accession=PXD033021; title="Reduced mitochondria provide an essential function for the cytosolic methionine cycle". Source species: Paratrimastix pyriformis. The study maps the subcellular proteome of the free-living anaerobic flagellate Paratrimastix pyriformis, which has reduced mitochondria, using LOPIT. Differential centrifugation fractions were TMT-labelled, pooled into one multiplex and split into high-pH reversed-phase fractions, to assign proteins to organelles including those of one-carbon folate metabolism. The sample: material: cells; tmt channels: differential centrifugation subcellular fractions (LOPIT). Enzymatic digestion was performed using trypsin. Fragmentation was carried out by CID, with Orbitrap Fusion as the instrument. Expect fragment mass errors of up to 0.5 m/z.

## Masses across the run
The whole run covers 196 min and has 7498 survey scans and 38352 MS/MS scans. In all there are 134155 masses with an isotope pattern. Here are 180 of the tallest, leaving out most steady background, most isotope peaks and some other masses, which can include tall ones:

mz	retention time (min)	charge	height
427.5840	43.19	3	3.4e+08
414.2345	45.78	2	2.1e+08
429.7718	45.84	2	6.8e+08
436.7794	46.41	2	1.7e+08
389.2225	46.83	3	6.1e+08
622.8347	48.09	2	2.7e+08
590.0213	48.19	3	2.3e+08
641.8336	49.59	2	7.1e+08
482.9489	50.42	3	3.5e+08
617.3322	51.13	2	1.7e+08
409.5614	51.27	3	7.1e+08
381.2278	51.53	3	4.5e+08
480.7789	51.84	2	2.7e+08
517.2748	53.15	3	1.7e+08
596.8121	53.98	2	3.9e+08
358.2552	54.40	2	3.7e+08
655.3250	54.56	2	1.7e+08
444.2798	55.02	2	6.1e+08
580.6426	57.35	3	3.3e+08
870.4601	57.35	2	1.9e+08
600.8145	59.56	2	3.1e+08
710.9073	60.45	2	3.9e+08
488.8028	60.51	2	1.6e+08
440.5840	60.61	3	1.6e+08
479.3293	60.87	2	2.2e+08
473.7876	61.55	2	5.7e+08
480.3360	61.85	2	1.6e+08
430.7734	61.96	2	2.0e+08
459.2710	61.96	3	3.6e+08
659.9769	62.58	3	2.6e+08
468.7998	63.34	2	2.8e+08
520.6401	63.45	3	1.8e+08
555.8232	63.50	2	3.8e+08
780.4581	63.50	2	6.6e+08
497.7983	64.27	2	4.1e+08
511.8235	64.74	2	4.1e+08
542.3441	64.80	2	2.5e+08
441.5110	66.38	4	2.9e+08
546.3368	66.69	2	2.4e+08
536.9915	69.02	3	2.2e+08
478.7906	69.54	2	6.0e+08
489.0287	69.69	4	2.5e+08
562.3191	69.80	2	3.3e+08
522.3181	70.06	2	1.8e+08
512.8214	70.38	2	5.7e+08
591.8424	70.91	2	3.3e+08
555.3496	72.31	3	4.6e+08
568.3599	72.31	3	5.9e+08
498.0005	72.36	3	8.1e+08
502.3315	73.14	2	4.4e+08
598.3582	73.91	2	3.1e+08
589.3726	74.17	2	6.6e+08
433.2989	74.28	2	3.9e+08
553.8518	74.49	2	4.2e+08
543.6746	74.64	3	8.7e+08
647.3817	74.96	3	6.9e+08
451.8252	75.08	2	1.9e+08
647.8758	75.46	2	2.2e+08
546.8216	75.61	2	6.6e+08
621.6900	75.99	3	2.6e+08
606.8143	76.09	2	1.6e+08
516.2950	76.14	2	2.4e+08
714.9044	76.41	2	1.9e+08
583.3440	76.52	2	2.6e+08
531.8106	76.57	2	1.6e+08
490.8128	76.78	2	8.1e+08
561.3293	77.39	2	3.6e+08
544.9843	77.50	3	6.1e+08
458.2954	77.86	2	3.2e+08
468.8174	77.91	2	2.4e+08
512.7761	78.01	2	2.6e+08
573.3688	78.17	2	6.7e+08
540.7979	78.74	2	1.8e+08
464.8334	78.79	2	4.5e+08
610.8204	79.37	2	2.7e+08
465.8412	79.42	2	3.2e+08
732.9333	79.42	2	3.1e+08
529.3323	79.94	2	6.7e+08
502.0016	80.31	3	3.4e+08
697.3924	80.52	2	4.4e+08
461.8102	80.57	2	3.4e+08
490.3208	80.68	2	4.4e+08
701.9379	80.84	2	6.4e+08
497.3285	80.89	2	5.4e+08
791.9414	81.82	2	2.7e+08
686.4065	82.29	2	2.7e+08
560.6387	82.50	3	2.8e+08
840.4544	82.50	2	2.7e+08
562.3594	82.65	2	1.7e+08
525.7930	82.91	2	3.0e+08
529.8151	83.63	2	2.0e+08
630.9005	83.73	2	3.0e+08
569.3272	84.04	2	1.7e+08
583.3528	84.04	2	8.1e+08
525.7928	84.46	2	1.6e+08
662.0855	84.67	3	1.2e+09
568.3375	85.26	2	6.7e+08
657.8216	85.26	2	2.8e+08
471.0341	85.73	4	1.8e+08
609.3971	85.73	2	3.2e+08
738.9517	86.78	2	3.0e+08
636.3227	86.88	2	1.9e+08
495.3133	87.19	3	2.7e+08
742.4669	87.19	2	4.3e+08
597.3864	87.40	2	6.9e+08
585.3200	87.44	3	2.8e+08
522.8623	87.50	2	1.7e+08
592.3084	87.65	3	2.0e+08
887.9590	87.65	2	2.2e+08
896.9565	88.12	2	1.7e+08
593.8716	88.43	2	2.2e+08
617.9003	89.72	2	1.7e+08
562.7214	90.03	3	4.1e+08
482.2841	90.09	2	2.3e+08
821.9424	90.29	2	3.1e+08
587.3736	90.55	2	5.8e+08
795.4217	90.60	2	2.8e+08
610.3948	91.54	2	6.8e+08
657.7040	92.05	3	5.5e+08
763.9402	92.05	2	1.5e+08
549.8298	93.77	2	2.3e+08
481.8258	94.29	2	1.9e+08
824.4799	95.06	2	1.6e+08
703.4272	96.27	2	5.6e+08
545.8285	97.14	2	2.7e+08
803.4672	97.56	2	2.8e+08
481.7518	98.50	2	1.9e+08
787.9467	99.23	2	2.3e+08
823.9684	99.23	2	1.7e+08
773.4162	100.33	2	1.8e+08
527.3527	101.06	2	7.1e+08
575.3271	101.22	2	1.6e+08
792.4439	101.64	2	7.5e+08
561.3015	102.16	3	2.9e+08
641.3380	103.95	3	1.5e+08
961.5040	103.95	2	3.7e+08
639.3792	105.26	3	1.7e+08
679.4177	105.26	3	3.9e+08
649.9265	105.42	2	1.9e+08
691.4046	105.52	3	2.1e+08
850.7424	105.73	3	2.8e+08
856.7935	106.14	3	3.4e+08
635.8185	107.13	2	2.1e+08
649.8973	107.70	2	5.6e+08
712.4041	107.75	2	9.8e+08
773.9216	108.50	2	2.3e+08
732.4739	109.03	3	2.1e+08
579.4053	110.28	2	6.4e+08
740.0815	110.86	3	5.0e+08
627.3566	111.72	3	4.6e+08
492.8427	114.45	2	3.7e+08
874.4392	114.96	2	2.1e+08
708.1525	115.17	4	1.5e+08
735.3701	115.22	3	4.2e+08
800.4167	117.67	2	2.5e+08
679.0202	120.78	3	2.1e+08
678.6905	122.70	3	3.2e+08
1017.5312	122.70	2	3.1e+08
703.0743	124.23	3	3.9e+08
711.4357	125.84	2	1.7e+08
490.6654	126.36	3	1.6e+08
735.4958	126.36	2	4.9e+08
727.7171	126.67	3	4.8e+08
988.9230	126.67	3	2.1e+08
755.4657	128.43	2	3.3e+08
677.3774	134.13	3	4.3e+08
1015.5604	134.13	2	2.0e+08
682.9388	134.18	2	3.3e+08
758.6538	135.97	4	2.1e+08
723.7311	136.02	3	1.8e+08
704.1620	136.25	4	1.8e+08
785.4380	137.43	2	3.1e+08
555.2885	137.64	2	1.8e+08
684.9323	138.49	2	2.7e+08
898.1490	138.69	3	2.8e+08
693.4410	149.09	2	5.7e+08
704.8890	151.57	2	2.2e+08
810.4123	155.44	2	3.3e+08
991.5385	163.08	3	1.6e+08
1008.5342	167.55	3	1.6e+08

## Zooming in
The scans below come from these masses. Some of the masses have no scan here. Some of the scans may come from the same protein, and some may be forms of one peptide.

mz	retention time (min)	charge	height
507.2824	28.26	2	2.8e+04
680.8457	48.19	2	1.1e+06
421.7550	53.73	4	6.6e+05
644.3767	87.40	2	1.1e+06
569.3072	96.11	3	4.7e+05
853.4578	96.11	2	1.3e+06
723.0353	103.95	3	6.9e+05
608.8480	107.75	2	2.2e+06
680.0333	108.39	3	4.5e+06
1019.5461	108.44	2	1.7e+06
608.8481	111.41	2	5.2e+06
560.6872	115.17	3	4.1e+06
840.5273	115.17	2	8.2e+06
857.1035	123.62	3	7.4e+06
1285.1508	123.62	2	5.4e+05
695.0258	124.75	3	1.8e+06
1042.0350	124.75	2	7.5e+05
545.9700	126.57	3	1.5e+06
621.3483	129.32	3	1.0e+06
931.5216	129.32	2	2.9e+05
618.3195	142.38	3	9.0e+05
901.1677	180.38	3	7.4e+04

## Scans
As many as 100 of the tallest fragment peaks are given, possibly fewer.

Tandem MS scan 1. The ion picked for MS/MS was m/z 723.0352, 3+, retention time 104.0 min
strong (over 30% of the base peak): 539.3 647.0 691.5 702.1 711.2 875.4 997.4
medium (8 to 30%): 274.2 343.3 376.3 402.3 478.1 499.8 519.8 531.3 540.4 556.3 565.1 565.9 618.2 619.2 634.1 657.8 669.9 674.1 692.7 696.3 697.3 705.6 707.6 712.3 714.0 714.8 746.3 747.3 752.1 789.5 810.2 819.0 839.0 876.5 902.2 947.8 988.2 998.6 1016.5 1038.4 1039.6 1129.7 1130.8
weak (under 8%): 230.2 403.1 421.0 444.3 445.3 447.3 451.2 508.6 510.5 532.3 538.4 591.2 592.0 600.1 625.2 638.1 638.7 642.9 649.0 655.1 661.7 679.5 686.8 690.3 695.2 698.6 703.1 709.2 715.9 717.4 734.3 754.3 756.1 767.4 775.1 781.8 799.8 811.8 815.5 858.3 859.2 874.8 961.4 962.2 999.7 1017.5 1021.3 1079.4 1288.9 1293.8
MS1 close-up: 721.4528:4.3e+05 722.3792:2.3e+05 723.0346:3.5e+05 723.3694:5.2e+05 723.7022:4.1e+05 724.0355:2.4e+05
Suggested sequence: (tmt)-LPVGTGM(ox)DLYEQSEQVR
Probability: 0.99
Protein: Narbonolide/10-deoxymethynolide synthase PikA1 (PAPYR_8948, A0ABQ8U9J5)
Annotated peaks: 274.2 y2, 343.3 b1, 402.3 y3, 499.8 b8-H2O 2+, 519.8 y8 2+, 531.3 y4, 532.3 y4 M+1, 539.3 b3, 540.4 b3 M+1, 556.3 b9-H2O 2+, 565.1 b9 2+, 618.2 y5, 619.2 y5 M+1, 634.1 y10 2+, 647.0 b10 2+, 697.3 b5, 707.6 y11 2+, 711.2 b11 2+, 746.3 y6, 747.3 y6 M+1, 819.0 b13 2+, 875.4 y7, 876.5 y7 M+1, 947.8 b15 2+, 997.4 b16 2+, 1016.5 b8, 1017.5 b8 M+1, 1038.4 y8, 1039.6 y8 M+1, 1129.7 b9

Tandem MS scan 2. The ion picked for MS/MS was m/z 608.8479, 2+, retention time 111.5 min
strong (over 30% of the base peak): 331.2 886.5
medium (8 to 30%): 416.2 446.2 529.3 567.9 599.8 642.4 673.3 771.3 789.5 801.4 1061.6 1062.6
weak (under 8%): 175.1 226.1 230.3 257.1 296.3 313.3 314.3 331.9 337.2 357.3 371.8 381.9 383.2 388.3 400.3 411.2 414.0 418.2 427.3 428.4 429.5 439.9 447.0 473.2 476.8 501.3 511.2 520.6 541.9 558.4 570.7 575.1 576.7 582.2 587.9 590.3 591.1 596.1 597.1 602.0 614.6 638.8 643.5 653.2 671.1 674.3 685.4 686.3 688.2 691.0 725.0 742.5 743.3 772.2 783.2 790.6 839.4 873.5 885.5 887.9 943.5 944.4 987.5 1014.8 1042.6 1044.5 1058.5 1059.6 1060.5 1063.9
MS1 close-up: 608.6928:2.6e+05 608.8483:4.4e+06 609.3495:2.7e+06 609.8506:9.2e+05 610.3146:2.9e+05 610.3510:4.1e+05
Suggested sequence: (tmt)-WLLEN(deam)GVR
Probability: 0.99
Protein: Narbonolide/10-deoxymethynolide synthase PikA1 (PAPYR_8948, A0ABQ8U9J5)
Annotated peaks: 175.1 y1, 331.2 y3, 388.3 a1, 416.2 b1, 446.2 y4, 511.2 b2-H2O, 529.3 b2, 575.1 y5, 599.8 precursor-H2O 2+, 642.4 b3, 643.5 b3 M+1, 688.2 y6, 771.3 b4, 772.2 b4 M+1, 801.4 y7, 886.5 b5, 943.5 b6, 944.4 b6 M+1, 1042.6 b7

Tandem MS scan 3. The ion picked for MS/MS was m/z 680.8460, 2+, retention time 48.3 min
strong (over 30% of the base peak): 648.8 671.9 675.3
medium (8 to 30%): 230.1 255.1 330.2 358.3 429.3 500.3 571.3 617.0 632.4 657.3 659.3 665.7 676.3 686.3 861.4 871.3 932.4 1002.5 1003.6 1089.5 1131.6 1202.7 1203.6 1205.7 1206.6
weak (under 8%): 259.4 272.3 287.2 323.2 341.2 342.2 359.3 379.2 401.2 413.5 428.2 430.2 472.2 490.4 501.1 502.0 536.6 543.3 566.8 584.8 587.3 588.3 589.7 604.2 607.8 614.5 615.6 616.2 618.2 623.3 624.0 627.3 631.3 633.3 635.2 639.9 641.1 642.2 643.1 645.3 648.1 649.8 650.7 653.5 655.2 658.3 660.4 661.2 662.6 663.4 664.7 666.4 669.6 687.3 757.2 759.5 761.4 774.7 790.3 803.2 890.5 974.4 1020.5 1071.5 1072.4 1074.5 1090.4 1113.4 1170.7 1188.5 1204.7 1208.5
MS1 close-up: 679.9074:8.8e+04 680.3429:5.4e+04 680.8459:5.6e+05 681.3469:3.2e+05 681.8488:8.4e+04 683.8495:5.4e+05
Suggested sequence: (tmt)-GAAAADANMSPR
Probability: 0.99
Protein: Narbonolide/10-deoxymethynolide synthase PikA1 (PAPYR_8948, A0ABQ8U9J5)
Annotated peaks: 255.1 y2-NH3, 272.3 y2, 287.2 b1, 330.2 a2, 341.2 y3-H2O, 358.3 b2, 401.2 a3, 429.3 b3, 430.2 b3 M+1, 500.3 b4, 543.3 a5, 571.3 b5, 587.3 y5-NH3, 604.2 y5, 657.3 y6-H2O, 671.9 precursor-H2O 2+, 675.3 y6, 676.3 y6 M+1, 686.3 b6, 687.3 b6 M+1, 790.3 y7, 861.4 y8, 871.3 b8, 932.4 y9, 1002.5 b9, 1003.6 y10, 1071.5 b10-H2O, 1074.5 y11, 1089.5 b10, 1090.4 b10 M+1

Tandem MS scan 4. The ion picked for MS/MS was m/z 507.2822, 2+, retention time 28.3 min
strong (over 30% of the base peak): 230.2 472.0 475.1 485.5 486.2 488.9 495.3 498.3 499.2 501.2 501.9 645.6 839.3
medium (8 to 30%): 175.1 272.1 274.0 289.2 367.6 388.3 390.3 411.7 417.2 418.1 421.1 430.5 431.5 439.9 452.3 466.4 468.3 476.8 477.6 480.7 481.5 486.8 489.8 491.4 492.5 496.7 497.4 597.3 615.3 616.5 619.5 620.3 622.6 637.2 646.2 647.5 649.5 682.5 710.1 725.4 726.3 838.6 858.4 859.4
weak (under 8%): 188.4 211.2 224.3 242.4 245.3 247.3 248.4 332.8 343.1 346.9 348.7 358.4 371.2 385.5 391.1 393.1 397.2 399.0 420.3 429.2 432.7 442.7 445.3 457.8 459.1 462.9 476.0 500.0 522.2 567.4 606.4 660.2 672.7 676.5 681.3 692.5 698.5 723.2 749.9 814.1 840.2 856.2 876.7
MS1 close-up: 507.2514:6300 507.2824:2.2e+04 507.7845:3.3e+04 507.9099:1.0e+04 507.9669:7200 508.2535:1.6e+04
Suggested sequence: none found

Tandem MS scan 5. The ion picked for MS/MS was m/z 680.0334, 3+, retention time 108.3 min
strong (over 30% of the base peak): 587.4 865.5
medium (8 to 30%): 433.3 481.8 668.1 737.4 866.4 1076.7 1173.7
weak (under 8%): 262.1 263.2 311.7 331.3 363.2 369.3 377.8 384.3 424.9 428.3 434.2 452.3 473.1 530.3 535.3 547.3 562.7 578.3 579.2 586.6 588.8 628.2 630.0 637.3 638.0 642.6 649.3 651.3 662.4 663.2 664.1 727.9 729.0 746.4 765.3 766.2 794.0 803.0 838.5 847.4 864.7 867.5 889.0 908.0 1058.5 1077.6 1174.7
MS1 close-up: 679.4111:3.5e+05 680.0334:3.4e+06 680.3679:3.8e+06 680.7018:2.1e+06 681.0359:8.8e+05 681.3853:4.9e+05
Suggested sequence: (tmt)-TPPPDQPPLTSMLATSR
Probability: 0.99
Protein: Phospholipid/glycerol acyltransferase domain-containing protein (PAPYR_1783, A0ABQ8US52)
Annotated peaks: 262.1 y2, 331.3 b1, 363.2 y3, 433.3 b6 2+, 547.3 y5, 637.3 b10 2+, 651.3 y12 2+, 737.4 b5, 765.3 y7, 766.2 y7 M+1, 803.0 b13 2+, 838.5 b14 2+, 865.5 b6, 889.0 b15 2+, 1076.7 y10, 1077.6 y10 M+1, 1173.7 y11, 1174.7 y11 M+1

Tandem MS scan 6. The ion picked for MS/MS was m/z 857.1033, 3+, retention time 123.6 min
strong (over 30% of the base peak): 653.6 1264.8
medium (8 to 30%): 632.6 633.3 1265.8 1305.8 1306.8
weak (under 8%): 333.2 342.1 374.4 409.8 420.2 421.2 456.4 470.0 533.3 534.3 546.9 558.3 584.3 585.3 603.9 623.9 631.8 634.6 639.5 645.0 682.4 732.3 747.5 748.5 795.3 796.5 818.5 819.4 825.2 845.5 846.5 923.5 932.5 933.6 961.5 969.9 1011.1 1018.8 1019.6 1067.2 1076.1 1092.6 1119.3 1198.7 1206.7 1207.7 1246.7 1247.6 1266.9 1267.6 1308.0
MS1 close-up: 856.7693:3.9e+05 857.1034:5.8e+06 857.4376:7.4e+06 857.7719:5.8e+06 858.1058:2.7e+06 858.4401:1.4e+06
Suggested sequence: (tmt)-LLQYANC(cam)NVPDEQYVLSGTR
Probability: 0.99
Protein: Narbonolide/10-deoxymethynolide synthase PikA1 (PAPYR_8948, A0ABQ8U9J5)
Annotated peaks: 333.2 y3, 420.2 y4, 421.2 y4 M+1, 533.3 y5, 534.3 y5 M+1, 623.9 y11-H2O 2+, 632.6 y6 or y11 2+, 653.6 b9 2+, 747.5 b4, 748.5 b4 M+1, 795.3 y7, 796.5 y7 M+1, 818.5 b5, 932.5 b6, 1119.3 b17 2+, 1206.7 b8, 1207.7 b8 M+1, 1264.8 y11, 1265.8 y11 M+1, 1305.8 b9, 1306.8 b9 M+1

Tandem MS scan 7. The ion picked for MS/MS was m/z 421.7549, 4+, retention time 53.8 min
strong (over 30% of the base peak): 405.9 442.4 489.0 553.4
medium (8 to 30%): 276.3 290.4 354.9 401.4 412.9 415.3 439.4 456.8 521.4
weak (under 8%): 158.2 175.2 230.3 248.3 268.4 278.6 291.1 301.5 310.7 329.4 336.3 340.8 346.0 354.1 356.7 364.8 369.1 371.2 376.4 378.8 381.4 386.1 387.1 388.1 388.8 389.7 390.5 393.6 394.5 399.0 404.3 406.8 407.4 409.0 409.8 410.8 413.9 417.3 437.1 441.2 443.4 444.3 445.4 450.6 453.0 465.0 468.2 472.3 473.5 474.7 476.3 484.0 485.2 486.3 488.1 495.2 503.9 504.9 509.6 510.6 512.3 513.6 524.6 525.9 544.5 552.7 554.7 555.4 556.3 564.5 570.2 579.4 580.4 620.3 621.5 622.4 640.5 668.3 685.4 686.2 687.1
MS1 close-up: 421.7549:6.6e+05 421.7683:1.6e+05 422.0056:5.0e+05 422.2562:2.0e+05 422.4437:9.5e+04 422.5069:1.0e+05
Suggested sequence: (tmt)-VLHEVTRPM(ox)K(tmt)
Probability: 0.99
Protein: Narbonolide/10-deoxymethynolide synthase PikA1 (PAPYR_8948, A0ABQ8U9J5)
Annotated peaks: 290.4 b3 2+, 329.4 b1, 354.9 b4 2+, 376.4 y1, 415.3 y8 3+, 439.4 y5 2+, 442.4 b2, 443.4 b2 M+1, 489.0 y6 2+, 553.4 y7 2+, 579.4 b3, 580.4 b3 M+1

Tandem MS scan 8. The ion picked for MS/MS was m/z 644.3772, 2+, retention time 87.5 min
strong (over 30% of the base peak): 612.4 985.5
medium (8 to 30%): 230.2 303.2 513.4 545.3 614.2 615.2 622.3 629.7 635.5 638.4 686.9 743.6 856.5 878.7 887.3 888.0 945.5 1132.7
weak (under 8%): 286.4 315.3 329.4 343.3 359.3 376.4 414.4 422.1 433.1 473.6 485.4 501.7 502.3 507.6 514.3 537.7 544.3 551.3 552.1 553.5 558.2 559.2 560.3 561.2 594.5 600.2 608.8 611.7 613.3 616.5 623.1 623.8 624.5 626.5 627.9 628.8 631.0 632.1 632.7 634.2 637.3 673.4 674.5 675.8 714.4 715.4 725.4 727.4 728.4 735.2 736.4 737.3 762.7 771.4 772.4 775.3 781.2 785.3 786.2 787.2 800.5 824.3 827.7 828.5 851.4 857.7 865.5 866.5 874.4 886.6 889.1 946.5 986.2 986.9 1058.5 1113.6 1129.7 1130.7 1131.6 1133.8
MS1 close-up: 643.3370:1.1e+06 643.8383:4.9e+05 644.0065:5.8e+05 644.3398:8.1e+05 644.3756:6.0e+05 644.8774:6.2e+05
Suggested sequence: (tmt)-LAVTELEQR
Probability: 0.99
Protein: Uncharacterized protein (PAPYR_7775, A0ABQ8UDH8)
Annotated peaks: 303.2 y2, 485.4 a3, 513.4 b3, 514.3 b3 M+1, 545.3 y4, 635.5 precursor-H2O 2+, 725.4 b5-H2O, 775.3 y6, 856.5 b6, 874.4 y7, 945.5 y8, 946.5 y8 M+1, 985.5 b7, 1113.6 b8

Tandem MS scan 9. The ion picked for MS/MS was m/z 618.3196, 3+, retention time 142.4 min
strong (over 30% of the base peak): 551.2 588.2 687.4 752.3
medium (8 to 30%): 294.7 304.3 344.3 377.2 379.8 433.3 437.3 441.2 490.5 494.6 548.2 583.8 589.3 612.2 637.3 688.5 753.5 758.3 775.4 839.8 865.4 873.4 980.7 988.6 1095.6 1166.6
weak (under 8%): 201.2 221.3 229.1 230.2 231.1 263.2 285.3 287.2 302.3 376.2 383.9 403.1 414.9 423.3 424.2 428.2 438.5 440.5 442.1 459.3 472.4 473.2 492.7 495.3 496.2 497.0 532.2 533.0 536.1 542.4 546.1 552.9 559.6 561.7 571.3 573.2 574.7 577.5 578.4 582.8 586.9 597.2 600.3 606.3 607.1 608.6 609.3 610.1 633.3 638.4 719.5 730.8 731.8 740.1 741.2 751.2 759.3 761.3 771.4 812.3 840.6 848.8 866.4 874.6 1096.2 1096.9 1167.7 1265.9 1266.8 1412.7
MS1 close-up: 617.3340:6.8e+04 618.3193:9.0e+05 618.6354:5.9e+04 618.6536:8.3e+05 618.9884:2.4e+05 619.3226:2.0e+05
Suggested sequence: (tmt)-FIFDLDDAVFHER
Probability: 0.99
Protein: Uncharacterized protein (PAPYR_8206, A0ABQ8UGW3)
Annotated peaks: 221.3 y3 2+, 294.7 y4 2+, 304.3 y2, 344.3 y5 2+, 377.2 b1, 379.8 y6 2+, 433.3 b5 2+, 437.3 y7 2+, 441.2 y3, 442.1 y3 M+1, 490.5 b2 or b6 2+, 494.6 y8 2+, 548.2 b7 2+, 551.2 y9 2+, 571.3 y4-NH3, 583.8 b8 2+, 588.2 y4, 589.3 y4 M+1, 633.3 b9 2+, 637.3 b3, 638.4 b3 M+1, 687.4 y5, 688.5 y5 M+1, 752.3 b4, 753.5 b4 M+1, 758.3 y6, 759.3 y6 M+1, 775.4 b11 2+, 839.8 b12 2+, 865.4 b5, 866.4 b5 M+1, 873.4 y7, 874.6 y7 M+1, 980.7 b6, 988.6 y8, 1095.6 b7, 1166.6 b8, 1167.7 b8 M+1, 1265.9 b9, 1266.8 b9 M+1, 1412.7 b10

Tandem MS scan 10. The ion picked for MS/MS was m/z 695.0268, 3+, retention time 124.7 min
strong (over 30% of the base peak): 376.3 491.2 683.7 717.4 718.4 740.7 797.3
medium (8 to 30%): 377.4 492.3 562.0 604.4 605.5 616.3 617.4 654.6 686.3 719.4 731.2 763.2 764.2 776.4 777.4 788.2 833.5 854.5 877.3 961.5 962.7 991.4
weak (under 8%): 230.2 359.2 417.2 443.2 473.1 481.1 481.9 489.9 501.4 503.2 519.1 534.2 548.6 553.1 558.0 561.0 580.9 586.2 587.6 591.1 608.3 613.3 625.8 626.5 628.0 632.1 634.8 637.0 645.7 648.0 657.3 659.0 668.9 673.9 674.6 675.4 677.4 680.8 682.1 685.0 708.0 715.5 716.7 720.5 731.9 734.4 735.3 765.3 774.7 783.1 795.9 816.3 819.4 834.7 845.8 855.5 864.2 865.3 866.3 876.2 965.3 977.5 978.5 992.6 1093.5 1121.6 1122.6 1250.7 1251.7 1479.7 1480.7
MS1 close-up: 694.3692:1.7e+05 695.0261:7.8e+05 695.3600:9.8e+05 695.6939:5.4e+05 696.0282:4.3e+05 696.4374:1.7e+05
Suggested sequence: (tmt)-C(cam)LLTPFC(cam)EGGDLDK(tmt)
Probability: 0.99
Protein: Narbonolide/10-deoxymethynolide synthase PikA1 (PAPYR_8948, A0ABQ8U9J5)
Annotated peaks: 376.3 y1, 377.4 y1 M+1, 417.2 y6 2+, 481.9 y7 2+, 491.2 y2, 492.3 y2 M+1, 503.2 b2, 562.0 y8 2+, 604.4 y3, 605.5 y3 M+1, 616.3 b3, 617.4 b3 M+1, 625.8 b8 2+, 654.6 b9 2+, 683.7 y10 2+, 717.4 b4, 718.4 b4 M+1, 719.4 y4, 720.5 y4 M+1, 731.2 b11-H2O 2+, 734.4 y11 2+, 740.7 b11 2+, 776.4 y5, 797.3 b12 2+, 833.5 y6, 854.5 b13 2+, 961.5 b6, 1121.6 b7, 1122.6 y8, 1250.7 b8, 1251.7 b8 M+1, 1479.7 b11

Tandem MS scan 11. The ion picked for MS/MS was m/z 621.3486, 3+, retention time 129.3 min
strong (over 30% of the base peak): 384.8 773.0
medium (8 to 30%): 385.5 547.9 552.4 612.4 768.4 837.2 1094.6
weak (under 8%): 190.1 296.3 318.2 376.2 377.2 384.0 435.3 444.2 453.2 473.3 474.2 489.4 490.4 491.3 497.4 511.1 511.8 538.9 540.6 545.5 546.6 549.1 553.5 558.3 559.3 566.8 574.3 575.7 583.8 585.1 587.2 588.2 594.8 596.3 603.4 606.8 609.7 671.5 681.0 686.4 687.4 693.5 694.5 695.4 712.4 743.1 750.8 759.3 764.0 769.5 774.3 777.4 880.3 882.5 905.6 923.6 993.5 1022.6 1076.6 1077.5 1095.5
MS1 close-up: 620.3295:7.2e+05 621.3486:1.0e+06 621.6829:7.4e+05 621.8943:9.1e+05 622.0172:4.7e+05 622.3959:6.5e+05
Suggested sequence: (ac)-M(ox)QPSPLPALTPPTPK(tmt)
Probability: 0.99
Protein: Phospholipid/glycerol acyltransferase domain-containing protein (PAPYR_1783, A0ABQ8US52)
Annotated peaks: 190.1 b1, 318.2 b2, 384.8 y5 2+, 435.3 y6 2+, 473.3 y2, 474.2 y2 M+1, 497.4 b9 2+, 538.9 b10-H2O 2+, 547.9 b10 2+, 671.5 y4, 686.4 b13-H2O 2+, 712.4 b6, 764.0 y13-H2O 2+, 768.4 y5, 769.5 y5 M+1, 773.0 y13 2+, 837.2 y14 2+, 1076.6 b10-H2O, 1077.5 b10-H2O M+1, 1094.6 b10, 1095.5 b10 M+1

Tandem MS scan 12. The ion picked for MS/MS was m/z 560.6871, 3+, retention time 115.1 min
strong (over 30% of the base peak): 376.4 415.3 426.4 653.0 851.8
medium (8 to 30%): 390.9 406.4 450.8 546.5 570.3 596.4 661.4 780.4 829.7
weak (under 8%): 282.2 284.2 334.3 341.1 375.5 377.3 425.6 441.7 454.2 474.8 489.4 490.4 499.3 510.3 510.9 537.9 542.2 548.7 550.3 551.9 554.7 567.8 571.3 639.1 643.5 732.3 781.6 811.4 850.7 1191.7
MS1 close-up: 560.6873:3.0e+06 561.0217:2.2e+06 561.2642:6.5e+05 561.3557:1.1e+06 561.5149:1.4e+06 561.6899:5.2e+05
Suggested sequence: (tmt)-VGLAPIAPADGLK(tmt)
Probability: 0.99
Protein: Narbonolide/10-deoxymethynolide synthase PikA1 (PAPYR_8948, A0ABQ8U9J5)
Annotated peaks: 334.3 b5 2+, 376.4 y1, 377.3 y1 M+1, 390.9 b6 2+, 406.4 y6-H2O 2+, 415.3 y6 2+, 426.4 b7 2+, 450.8 y7 2+, 474.8 b8 2+, 489.4 y2, 490.4 y2 M+1, 510.3 b9 2+, 546.5 y3, 554.7 precursor-H2O 3+, 567.8 b10 2+, 570.3 b4, 571.3 b4 M+1, 596.4 b11 2+, 639.1 y11-H2O 2+, 643.5 y4-H2O, 653.0 b12 2+, 661.4 y4, 780.4 b6, 829.7 y6, 851.8 b7, 1191.7 b11

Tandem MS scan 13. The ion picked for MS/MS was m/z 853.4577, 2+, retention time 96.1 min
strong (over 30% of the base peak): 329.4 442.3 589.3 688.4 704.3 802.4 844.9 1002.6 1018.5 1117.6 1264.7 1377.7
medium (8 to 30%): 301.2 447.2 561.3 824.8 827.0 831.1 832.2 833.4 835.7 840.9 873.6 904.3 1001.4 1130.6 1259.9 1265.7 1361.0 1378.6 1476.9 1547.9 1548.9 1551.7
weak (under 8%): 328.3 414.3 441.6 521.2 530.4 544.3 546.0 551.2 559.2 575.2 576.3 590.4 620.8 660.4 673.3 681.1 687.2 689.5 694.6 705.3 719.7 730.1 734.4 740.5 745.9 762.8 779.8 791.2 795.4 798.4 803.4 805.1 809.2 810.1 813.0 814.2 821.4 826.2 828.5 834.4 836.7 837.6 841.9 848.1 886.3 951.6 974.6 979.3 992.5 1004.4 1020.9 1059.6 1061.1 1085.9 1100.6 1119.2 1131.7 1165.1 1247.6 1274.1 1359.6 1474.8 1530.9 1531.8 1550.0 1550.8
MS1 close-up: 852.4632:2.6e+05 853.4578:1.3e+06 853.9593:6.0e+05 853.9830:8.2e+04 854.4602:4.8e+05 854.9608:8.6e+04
Suggested sequence: (tmt)-VLFVNAEGAETNGR
Probability: 0.99
Protein: Phospholipid/glycerol acyltransferase domain-containing protein (PAPYR_1783, A0ABQ8US52)
Annotated peaks: 301.2 a1, 328.3 y3-H2O, 329.4 b1, 414.3 a2, 442.3 b2, 447.2 y4, 561.3 a3, 576.3 y5, 589.3 b3, 590.4 b3 M+1, 688.4 b4, 704.3 y7, 705.3 y7 M+1, 802.4 b5, 803.4 b5 M+1, 833.4 y8, 834.4 y8 M+1, 844.9 precursor-H2O 2+, 873.6 b6, 904.3 y9, 1001.4 y10-NH3, 1002.6 b7, 1018.5 y10, 1059.6 b8, 1100.6 y11-NH3, 1117.6 y11, 1130.6 b9, 1131.7 b9 M+1, 1247.6 y12-NH3, 1259.9 b10, 1264.7 y12, 1265.7 y12 M+1, 1359.6 y13-H2O, 1361.0 b11, 1377.7 y13, 1378.6 y13 M+1, 1474.8 b12, 1531.8 b13

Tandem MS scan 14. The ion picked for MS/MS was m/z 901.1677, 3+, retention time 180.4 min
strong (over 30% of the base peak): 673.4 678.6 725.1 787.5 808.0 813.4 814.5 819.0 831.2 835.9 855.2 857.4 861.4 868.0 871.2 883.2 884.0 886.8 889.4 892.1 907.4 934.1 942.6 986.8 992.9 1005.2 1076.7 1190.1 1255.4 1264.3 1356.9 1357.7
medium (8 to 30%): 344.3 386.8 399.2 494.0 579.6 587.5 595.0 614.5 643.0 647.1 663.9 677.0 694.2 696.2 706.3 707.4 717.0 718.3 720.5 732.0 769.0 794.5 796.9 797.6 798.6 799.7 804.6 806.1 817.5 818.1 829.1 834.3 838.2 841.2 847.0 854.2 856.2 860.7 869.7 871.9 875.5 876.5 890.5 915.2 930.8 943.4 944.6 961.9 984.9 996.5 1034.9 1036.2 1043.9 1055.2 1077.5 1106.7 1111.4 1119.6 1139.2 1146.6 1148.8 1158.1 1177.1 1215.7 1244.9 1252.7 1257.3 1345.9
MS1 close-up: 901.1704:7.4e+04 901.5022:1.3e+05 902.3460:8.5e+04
Suggested sequence: (tmt)-TIVISAFDPATPDDVLVDITTLR
Probability: 0.90
Protein: Narbonolide/10-deoxymethynolide synthase PikA1 (PAPYR_8948, A0ABQ8U9J5)
Annotated peaks: 673.4 b11 2+, 718.3 y6, 813.4 y15 2+, 817.5 y7, 871.2 y16 2+, 886.8 b15 2+, 934.1 b16-H2O 2+, 944.6 y17 2+, 992.9 b17 2+, 1076.7 b8, 1106.7 b19 2+, 1244.9 b10, 1255.4 b22-H2O 2+, 1264.3 b22 2+, 1345.9 b11, 1356.9 y12, 1357.7 y12 M+1

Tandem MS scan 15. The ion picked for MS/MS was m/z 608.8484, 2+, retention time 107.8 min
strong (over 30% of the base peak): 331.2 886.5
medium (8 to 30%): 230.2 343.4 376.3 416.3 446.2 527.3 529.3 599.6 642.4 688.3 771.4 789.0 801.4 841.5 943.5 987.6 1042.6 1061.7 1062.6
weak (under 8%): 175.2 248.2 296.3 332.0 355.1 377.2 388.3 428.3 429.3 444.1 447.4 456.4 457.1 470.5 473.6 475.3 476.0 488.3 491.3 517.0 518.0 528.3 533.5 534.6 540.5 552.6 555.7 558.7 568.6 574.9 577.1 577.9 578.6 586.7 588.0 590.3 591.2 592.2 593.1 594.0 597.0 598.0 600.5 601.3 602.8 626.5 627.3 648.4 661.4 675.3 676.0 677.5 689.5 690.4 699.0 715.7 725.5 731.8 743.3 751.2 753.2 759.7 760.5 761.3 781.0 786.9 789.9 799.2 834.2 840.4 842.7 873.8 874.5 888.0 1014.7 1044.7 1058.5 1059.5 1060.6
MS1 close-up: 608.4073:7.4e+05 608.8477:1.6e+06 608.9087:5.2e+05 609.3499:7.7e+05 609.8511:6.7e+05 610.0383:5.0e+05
The same precursor as scan 2, but 4 min earlier. Recurring here: scan 2's b5, b6, b7, y1, y3, y4, y6 and y7.
Suggested sequence: (tmt)-WLLEN(deam)GVR
Probability: 0.99
Protein: Narbonolide/10-deoxymethynolide synthase PikA1 (PAPYR_8948, A0ABQ8U9J5)
Annotated peaks: 175.2 y1, 331.2 y3, 388.3 a1, 416.3 b1, 429.3 y4-NH3, 446.2 y4, 529.3 b2, 599.6 precursor-H2O 2+, 642.4 b3, 688.3 y6, 771.4 b4, 801.4 y7, 886.5 b5, 943.5 b6, 1042.6 b7

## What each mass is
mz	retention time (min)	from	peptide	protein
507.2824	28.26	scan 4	no label	-
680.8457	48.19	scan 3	(tmt)-GAAAADANMSPR	Narbonolide/10-deoxymethynolide synthase PikA1 (A0ABQ8U9J5)
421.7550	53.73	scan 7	(tmt)-VLHEVTRPM(ox)K(tmt)	Narbonolide/10-deoxymethynolide synthase PikA1 (A0ABQ8U9J5)
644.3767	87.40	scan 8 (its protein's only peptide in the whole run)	(tmt)-LAVTELEQR	Uncharacterized protein (A0ABQ8UDH8) (rests on one peptide)
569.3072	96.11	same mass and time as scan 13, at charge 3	(tmt)-VLFVNAEGAETNGR	Phospholipid/glycerol acyltransferase domain-containing protein (A0ABQ8US52)
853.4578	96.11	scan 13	(tmt)-VLFVNAEGAETNGR	Phospholipid/glycerol acyltransferase domain-containing protein (A0ABQ8US52)
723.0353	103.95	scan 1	(tmt)-LPVGTGM(ox)DLYEQSEQVR	Narbonolide/10-deoxymethynolide synthase PikA1 (A0ABQ8U9J5)
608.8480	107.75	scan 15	(tmt)-WLLEN(deam)GVR	Narbonolide/10-deoxymethynolide synthase PikA1 (A0ABQ8U9J5)
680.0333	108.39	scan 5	(tmt)-TPPPDQPPLTSMLATSR	Phospholipid/glycerol acyltransferase domain-containing protein (A0ABQ8US52)
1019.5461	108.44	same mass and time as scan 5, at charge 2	(tmt)-TPPPDQPPLTSMLATSR	Phospholipid/glycerol acyltransferase domain-containing protein (A0ABQ8US52)
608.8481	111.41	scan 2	(tmt)-WLLEN(deam)GVR	Narbonolide/10-deoxymethynolide synthase PikA1 (A0ABQ8U9J5)
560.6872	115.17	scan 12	(tmt)-VGLAPIAPADGLK(tmt)	Narbonolide/10-deoxymethynolide synthase PikA1 (A0ABQ8U9J5)
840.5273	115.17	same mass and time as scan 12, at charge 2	(tmt)-VGLAPIAPADGLK(tmt)	Narbonolide/10-deoxymethynolide synthase PikA1 (A0ABQ8U9J5)
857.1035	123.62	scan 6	(tmt)-LLQYANC(cam)NVPDEQYVLSGTR	Narbonolide/10-deoxymethynolide synthase PikA1 (A0ABQ8U9J5)
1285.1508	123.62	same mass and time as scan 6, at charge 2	(tmt)-LLQYANC(cam)NVPDEQYVLSGTR	Narbonolide/10-deoxymethynolide synthase PikA1 (A0ABQ8U9J5)
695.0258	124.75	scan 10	(tmt)-C(cam)LLTPFC(cam)EGGDLDK(tmt)	Narbonolide/10-deoxymethynolide synthase PikA1 (A0ABQ8U9J5)
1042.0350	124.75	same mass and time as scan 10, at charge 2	(tmt)-C(cam)LLTPFC(cam)EGGDLDK(tmt)	Narbonolide/10-deoxymethynolide synthase PikA1 (A0ABQ8U9J5)
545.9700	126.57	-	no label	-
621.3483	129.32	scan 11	(ac)-M(ox)QPSPLPALTPPTPK(tmt)	Phospholipid/glycerol acyltransferase domain-containing protein (A0ABQ8US52)
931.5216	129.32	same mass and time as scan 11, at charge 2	(ac)-M(ox)QPSPLPALTPPTPK(tmt)	Phospholipid/glycerol acyltransferase domain-containing protein (A0ABQ8US52)
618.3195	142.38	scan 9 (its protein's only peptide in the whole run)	(tmt)-FIFDLDDAVFHER	Uncharacterized protein (A0ABQ8UGW3) (rests on one peptide)
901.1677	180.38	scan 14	(tmt)-TIVISAFDPATPDDVLVDITTLR	Narbonolide/10-deoxymethynolide synthase PikA1 (A0ABQ8U9J5)

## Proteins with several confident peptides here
- Scans 1, 2, 3, 6, 7, 10, 12, 14 and 15: 8 peptides of Narbonolide/10-deoxymethynolide synthase PikA1 (PAPYR_8948, A0ABQ8U9J5). These scans cover residues 15179-15186, 15282-15291, 15361-15373, 15481-15492, 15725-15741, 15936-15955, 16277-16299 and 16553-16566 of its 17079 residues.
- Scans 5, 11 and 13: 3 peptides of Phospholipid/glycerol acyltransferase domain-containing protein (PAPYR_1783, A0ABQ8US52). These scans cover residues 1-32 and 185-198 of its 264 residues.